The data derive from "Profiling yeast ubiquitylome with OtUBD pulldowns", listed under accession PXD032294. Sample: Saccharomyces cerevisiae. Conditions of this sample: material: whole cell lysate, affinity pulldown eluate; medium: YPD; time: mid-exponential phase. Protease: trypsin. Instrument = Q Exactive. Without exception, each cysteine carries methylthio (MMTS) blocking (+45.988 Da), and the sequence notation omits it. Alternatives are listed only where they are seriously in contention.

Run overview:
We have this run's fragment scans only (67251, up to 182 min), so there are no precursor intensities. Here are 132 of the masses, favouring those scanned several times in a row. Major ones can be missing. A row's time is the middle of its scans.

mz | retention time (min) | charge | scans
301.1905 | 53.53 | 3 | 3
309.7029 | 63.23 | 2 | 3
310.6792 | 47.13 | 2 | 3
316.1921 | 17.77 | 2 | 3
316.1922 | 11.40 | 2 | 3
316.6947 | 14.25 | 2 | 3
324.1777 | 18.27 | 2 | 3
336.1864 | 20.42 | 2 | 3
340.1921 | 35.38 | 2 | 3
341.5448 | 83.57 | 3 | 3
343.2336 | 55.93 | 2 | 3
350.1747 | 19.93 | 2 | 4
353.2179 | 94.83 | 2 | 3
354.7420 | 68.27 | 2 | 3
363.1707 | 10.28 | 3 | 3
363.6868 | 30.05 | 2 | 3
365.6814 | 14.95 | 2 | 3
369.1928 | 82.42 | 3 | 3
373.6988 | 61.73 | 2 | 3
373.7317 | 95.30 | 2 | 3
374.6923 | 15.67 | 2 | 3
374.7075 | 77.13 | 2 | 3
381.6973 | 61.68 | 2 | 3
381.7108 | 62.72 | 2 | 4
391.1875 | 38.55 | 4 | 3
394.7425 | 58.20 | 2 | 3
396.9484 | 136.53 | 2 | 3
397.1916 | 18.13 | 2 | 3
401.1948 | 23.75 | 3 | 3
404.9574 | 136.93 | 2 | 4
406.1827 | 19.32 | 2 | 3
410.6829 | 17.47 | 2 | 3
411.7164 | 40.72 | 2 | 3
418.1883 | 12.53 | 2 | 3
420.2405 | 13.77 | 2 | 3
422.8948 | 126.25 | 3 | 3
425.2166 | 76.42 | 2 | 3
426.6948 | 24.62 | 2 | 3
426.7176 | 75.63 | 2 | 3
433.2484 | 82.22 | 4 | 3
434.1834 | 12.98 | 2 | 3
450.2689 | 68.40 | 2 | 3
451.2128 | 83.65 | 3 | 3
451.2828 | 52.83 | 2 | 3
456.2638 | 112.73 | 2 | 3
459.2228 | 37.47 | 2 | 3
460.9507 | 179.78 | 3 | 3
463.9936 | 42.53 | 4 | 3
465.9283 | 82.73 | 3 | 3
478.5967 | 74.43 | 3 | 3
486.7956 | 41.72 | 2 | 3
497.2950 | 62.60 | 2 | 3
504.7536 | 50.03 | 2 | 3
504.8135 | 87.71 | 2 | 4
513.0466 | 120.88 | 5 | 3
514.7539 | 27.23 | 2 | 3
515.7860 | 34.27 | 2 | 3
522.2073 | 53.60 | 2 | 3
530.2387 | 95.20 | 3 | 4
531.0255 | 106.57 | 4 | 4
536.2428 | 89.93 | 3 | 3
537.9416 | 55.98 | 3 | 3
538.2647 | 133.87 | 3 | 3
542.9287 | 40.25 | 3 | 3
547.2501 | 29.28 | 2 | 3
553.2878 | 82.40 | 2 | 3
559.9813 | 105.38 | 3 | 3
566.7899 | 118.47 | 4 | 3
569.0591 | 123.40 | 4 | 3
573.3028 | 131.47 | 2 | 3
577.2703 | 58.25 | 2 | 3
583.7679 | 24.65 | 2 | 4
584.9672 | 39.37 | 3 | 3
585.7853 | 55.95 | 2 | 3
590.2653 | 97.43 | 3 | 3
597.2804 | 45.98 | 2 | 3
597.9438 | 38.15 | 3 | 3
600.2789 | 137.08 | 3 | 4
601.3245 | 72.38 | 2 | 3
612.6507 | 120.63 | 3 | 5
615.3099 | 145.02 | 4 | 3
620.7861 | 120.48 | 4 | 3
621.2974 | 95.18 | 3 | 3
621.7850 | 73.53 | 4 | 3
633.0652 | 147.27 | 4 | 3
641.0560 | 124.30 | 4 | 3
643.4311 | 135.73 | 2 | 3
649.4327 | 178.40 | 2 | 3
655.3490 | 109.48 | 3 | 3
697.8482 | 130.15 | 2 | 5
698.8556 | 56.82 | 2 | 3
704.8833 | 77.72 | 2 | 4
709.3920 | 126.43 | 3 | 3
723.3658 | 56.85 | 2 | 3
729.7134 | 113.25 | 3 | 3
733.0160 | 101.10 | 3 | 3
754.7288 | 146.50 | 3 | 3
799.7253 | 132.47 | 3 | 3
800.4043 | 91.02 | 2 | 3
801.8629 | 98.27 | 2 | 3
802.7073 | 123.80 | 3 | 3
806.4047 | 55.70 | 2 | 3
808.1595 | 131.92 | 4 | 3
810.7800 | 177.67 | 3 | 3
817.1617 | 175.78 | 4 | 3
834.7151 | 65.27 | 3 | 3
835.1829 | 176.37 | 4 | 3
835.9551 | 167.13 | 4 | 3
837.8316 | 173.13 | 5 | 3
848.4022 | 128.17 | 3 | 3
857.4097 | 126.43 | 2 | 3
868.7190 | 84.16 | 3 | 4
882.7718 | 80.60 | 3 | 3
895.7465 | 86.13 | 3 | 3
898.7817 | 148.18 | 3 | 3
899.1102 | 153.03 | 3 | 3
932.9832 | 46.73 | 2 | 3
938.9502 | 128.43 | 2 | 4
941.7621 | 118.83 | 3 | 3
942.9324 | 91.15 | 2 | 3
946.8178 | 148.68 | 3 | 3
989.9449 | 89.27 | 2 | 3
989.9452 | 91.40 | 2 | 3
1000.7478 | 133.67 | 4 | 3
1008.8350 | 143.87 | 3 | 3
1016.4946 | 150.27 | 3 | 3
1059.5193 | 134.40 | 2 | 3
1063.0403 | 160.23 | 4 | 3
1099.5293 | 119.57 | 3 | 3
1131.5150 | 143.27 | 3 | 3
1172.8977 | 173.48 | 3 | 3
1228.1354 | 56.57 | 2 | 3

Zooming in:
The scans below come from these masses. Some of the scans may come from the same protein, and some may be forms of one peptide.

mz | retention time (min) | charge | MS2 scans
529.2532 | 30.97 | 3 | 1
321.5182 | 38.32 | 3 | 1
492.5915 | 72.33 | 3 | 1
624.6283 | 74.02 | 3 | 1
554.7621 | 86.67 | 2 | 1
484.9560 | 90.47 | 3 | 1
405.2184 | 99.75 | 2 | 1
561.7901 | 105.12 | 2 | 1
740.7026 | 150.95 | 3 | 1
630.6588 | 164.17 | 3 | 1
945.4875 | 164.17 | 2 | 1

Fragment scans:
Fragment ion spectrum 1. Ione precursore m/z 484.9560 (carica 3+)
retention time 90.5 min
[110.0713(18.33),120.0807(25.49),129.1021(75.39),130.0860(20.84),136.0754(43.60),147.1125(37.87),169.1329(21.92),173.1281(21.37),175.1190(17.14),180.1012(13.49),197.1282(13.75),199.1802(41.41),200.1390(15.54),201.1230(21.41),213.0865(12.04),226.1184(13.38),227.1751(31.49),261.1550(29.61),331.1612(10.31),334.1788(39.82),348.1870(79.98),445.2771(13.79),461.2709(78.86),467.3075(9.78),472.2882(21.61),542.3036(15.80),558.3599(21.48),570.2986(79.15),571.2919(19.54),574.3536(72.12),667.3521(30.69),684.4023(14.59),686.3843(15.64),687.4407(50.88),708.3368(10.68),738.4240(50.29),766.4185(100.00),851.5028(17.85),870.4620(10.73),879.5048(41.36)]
Peptide: NIRGEPVLLISNK
Estimated confidence: secure, 99%
Peak identities: y1-H2O 129.1021 | y1-NH3 130.0860 | y1 147.1125 | internal PV-CO 169.1329 | internal IS-CO 173.1281 | internal PV 197.1282 | internal LL-CO 199.1802 | a2 200.1390 | internal IS 201.1230 | internal LL 227.1751 | y2 261.1550 | y3-NH3 331.1612 | b6++ 334.1788 | y3 348.1870 | y4 461.2709 | a5 542.3036 | b5 570.2986 | y5 574.3536 | b6 667.3521 | y6 687.4407 | a7 738.4240 | b7 766.4185 | a8 851.5028 | b8 879.5048

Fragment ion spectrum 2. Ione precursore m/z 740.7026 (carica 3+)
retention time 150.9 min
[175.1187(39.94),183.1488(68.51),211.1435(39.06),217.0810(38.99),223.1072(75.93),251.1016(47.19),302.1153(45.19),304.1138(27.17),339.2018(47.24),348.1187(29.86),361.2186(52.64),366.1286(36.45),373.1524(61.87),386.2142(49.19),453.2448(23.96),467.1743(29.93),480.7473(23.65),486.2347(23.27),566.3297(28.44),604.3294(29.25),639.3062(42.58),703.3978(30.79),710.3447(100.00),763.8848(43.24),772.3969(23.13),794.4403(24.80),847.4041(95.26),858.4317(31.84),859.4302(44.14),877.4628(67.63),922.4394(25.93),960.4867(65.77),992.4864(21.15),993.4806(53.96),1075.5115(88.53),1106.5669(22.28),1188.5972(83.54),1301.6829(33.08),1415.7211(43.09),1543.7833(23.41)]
Peptide: YSDTPIQNLLDIHAYDSVR
Estimated confidence: secure, 99%
Peak identities: y1 175.1187 | internal PI-CO 183.1488 | internal PI 211.1435 | internal DT 217.0810 | a2 223.1072 | b2 251.1016 | internal SDT 304.1138 | internal PIQ 339.2018 | b3-H2O 348.1187 | y3 361.2186 | b3 366.1286 | internal PIQN 453.2448 | b4 467.1743 | y8++ 480.7473 | internal PIQNL 566.3297 | y5 639.3062 | y6 710.3447 | y13-NH3++ 763.8848 | y13++ 772.3969 | y7 847.4041 | y15++ 877.4628 | y8 960.4867 | y9 1075.5115 | y10 1188.5972 | y11 1301.6829 | y12 1415.7211 | y13 1543.7833

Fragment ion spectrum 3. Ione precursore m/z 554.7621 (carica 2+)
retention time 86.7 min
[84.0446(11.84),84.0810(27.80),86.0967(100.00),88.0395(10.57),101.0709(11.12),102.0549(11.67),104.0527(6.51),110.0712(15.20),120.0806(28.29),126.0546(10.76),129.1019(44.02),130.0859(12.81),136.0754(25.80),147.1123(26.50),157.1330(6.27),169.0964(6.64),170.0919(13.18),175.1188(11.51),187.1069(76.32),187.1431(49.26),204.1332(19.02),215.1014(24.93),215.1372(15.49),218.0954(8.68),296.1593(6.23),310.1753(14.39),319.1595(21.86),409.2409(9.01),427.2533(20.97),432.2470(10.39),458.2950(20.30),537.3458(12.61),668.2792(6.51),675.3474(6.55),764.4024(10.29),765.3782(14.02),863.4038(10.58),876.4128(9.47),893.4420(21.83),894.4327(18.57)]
Peptide: DVEGFELN(+0.98)GK
Estimated confidence: secure, 99%
Peak identities: immonium E-H2O 84.0446 | immonium K-NH3 84.0810 | immonium L/I 86.0967 | a1 88.0395 | immonium E 102.0549 | immonium F 120.0806 | y1-H2O 129.1019 | y1-NH3 130.0859 | y1 147.1123 | a2 187.1069 | y2 204.1332 | b2 215.1014 | y3 319.1595 | y4 432.2470 | y7 765.3782 | y8-H2O 876.4128

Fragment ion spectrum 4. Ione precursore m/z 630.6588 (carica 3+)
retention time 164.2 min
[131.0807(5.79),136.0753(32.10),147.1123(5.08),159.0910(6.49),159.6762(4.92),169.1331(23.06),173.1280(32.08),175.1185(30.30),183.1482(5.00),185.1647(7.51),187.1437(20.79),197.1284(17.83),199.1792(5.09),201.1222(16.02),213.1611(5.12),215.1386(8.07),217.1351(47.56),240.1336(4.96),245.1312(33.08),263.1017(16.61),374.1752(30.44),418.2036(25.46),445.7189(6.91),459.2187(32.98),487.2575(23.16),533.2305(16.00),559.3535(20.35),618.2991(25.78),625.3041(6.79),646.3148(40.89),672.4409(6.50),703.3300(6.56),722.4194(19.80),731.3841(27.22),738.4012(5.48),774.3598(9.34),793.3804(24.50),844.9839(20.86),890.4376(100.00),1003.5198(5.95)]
Peptide: MSWQGIALLPFIDQDR
Estimated confidence: secure, 99%
Peak identities: immonium W 159.0910 | y1 175.1185 | y3 418.2036 | y7++ 445.7189 | y4 533.2305 | y5 646.3148 | b7 774.3598 | y6 793.3804 | y7 890.4376 | y8 1003.5198

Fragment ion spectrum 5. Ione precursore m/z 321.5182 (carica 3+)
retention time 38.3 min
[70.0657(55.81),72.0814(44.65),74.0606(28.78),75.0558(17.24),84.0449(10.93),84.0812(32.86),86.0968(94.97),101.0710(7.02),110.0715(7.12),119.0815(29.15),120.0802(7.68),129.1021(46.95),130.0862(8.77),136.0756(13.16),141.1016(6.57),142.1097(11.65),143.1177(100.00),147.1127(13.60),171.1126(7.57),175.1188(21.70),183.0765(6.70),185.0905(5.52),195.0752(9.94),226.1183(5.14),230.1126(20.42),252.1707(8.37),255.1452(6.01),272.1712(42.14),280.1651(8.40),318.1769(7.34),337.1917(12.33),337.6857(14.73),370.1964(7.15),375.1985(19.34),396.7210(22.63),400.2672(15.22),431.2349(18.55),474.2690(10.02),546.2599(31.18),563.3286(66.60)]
Peptide: GITQYKPR
Estimated confidence: secure, 99%
Peak identities: immonium P 70.0657 | immonium T 74.0606 | immonium Q-NH3 84.0449 | immonium K-NH3 84.0812 | immonium L/I 86.0968 | immonium Q 101.0710 | immonium Y 136.0756 | a2 143.1177 | b2 171.1126 | y1 175.1188 | internal TQ 230.1126 | y2-NH3 255.1452 | y2 272.1712 | y6++ 396.7210 | y3 400.2672 | b5-NH3 546.2599 | y4 563.3286

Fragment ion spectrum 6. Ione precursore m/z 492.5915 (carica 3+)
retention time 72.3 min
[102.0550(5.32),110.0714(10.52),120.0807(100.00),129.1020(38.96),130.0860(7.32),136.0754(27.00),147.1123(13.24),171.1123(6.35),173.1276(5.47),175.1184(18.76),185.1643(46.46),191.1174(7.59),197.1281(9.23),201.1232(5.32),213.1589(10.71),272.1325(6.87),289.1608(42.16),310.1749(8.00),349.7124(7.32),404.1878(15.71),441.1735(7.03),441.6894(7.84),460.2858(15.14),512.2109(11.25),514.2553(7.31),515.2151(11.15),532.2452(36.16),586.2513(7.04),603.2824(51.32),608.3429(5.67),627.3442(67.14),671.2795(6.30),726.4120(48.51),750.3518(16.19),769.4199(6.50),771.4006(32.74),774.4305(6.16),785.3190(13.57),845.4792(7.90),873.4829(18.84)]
Peptide: ILREDVFAQDNR
Estimated confidence: secure, 99%
Peak identities: immonium E 102.0550 | immonium F 120.0807 | y1 175.1184 | y2-NH3 272.1325 | y2 289.1608 | y3 404.1878 | y4-NH3 515.2151 | y4 532.2452 | y5-NH3 586.2513 | y5 603.2824 | b5 627.3442 | b6 726.4120 | y6 750.3518 | b7 873.4829

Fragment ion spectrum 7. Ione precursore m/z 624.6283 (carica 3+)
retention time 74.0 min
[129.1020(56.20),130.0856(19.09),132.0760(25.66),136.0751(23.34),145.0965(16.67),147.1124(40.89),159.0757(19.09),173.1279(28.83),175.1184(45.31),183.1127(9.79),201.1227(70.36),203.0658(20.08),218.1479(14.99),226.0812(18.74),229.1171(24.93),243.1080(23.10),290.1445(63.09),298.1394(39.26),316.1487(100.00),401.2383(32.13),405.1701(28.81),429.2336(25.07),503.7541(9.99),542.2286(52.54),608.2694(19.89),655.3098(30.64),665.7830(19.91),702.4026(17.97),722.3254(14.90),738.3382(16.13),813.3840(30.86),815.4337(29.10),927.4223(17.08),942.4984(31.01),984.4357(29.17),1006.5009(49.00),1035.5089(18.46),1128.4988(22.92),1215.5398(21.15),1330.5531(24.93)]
Peptide: ISDILDSGSGNGTIHDDR
Estimated confidence: secure, 99%
Peak identities: internal GT 159.0757 | a2 173.1279 | y1 175.1184 | b2-H2O 183.1127 | b2 201.1227 | internal SD 203.0658 | internal DI 229.1171 | y2 290.1445 | b3-H2O 298.1394 | b3 316.1487 | a4 401.2383 | y3 405.1701 | b4 429.2336 | y4 542.2286 | y12++ 608.2694 | y5 655.3098 | y13++ 665.7830 | y14++ 722.3254 | y7 813.3840 | y8 927.4223 | y9 984.4357 | y11 1128.4988 | y12 1215.5398 | y13 1330.5531

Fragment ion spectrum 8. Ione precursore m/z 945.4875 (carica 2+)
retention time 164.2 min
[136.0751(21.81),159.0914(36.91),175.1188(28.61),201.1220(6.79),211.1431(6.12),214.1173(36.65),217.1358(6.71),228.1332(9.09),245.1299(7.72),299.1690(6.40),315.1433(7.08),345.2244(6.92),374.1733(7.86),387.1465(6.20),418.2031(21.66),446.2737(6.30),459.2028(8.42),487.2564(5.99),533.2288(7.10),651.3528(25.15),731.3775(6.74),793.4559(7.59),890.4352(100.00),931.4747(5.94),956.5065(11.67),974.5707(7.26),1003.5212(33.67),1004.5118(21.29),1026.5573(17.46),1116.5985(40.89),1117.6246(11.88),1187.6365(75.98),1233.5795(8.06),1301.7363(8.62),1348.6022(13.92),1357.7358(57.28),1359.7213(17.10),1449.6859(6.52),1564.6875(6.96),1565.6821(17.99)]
Same neutral mass as scan 4, at another charge and at about the same time. Recurring here: scan 4's y1, y3, y4, y7 and y8.
Peptide: MSWQGIALLPFIDQDR
Estimated confidence: probable, 90%
Peak identities: immonium W 159.0914 | y1 175.1188 | internal LP 211.1431 | internal PF 245.1299 | internal QGI 299.1690 | internal WQ 315.1433 | b3-H2O 387.1465 | y3 418.2031 | y4 533.2288 | y7 890.4352 | y8 1003.5212 | y9 1116.5985 | y10 1187.6365 | b12 1357.7358

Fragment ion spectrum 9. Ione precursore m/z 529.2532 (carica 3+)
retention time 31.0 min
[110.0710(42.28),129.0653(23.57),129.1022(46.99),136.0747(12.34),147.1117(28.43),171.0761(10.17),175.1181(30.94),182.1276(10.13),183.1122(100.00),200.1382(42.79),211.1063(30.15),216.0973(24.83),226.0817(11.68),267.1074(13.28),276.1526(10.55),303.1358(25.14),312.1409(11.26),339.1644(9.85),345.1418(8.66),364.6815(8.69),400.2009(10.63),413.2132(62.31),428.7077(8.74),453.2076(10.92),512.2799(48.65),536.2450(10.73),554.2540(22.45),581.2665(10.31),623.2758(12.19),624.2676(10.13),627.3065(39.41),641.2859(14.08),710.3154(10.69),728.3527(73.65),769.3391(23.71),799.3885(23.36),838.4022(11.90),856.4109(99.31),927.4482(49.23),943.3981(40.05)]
Peptide: QVENTSAGATDVHEK
Estimated confidence: secure, 99%
Peak identities: immonium H 110.0710 | internal AG 129.0653 | y1-H2O 129.1022 | y1 147.1117 | a2 200.1382 | b2-NH3 211.1063 | internal NT 216.0973 | internal HE 267.1074 | y2 276.1526 | b3-H2O 339.1644 | y6++ 364.6815 | y7++ 400.2009 | y3 413.2132 | y8++ 428.7077 | b4-H2O 453.2076 | y4 512.2799 | b5-H2O 554.2540 | y5 627.3065 | b6-H2O 641.2859 | y6 728.3527 | b8-H2O 769.3391 | y7 799.3885 | y8-H2O 838.4022 | y8 856.4109 | y9 927.4482

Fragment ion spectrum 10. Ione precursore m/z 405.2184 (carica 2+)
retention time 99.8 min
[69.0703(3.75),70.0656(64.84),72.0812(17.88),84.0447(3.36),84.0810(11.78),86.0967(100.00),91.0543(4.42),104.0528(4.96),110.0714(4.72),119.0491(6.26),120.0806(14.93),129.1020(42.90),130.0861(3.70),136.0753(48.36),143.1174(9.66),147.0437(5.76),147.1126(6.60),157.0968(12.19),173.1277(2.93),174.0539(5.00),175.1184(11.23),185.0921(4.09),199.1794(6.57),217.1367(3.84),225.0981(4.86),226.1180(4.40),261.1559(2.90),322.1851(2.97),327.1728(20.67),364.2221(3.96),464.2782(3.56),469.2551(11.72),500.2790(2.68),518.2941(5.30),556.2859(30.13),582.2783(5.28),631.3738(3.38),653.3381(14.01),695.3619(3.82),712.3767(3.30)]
Peptide: GVPSFFR
Estimated confidence: secure, 99%
Peak identities: immonium P 70.0656 | immonium V 72.0812 | immonium F 120.0806 | a2 129.1020 | b2 157.0968 | y1 175.1184 | internal PS 185.0921 | y2 322.1851 | y5++ 327.1728 | y3 469.2551 | y4 556.2859 | y5 653.3381

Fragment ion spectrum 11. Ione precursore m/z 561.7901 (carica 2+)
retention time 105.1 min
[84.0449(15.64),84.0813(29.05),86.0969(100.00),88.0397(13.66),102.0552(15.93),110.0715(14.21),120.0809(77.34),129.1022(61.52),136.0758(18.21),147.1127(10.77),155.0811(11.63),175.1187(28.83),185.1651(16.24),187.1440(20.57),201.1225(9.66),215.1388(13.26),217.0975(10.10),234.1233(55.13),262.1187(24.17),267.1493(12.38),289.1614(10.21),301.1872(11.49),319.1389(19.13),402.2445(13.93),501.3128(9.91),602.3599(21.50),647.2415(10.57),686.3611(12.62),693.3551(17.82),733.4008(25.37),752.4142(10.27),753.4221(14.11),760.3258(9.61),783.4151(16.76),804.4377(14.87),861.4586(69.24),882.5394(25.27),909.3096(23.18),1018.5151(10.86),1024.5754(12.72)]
Peptide: NFGAMTVLGGR
Estimated confidence: secure, 99%
Peak identities: immonium L/I 86.0969 | immonium F 120.0809 | y1 175.1187 | internal TV 201.1225 | a2 234.1233 | b2 262.1187 | y3 289.1614 | b3 319.1389 | y4 402.2445 | y5 501.3128 | y6 602.3599 | y7 733.4008 | y8 804.4377 | y9 861.4586

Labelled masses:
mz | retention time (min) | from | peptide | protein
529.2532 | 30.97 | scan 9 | QVENTSAGATDVHEK | ZNG1
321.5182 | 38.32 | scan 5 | GITQYKPR | RAT1
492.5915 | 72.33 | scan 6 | ILREDVFAQDNR | RAT1
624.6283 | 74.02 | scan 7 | ISDILDSGSGNGTIHDDR | ZNG1
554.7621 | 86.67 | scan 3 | DVEGFELN(+0.98)GK | RAT1
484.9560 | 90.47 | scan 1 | NIRGEPVLLISNK | RAT1
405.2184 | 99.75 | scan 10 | GVPSFFR | RAT1
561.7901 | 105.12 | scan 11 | NFGAMTVLGGR | ZNG1
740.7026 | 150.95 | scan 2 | YSDTPIQNLLDIHAYDSVR | ZNG1
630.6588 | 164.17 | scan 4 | MSWQGIALLPFIDQDR | RAT1
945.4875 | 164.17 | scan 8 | MSWQGIALLPFIDQDR | RAT1

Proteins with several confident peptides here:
- Scans 1, 3, 4, 5, 6, 8 and 10: 6 peptides of 5'-3' exoribonuclease 2 (RAT1, Q02792). These scans cover residues 2-8, 250-261, 730-745, 765-777, 816-825 and 910-917 of its 1006 residues.
- Scans 2, 7, 9 and 11: 4 peptides of Zinc-regulated GTPase metalloprotein activator 1 (ZNG1, P53729). These scans cover residues 54-68, 277-313 and 346-356 of its 429 residues.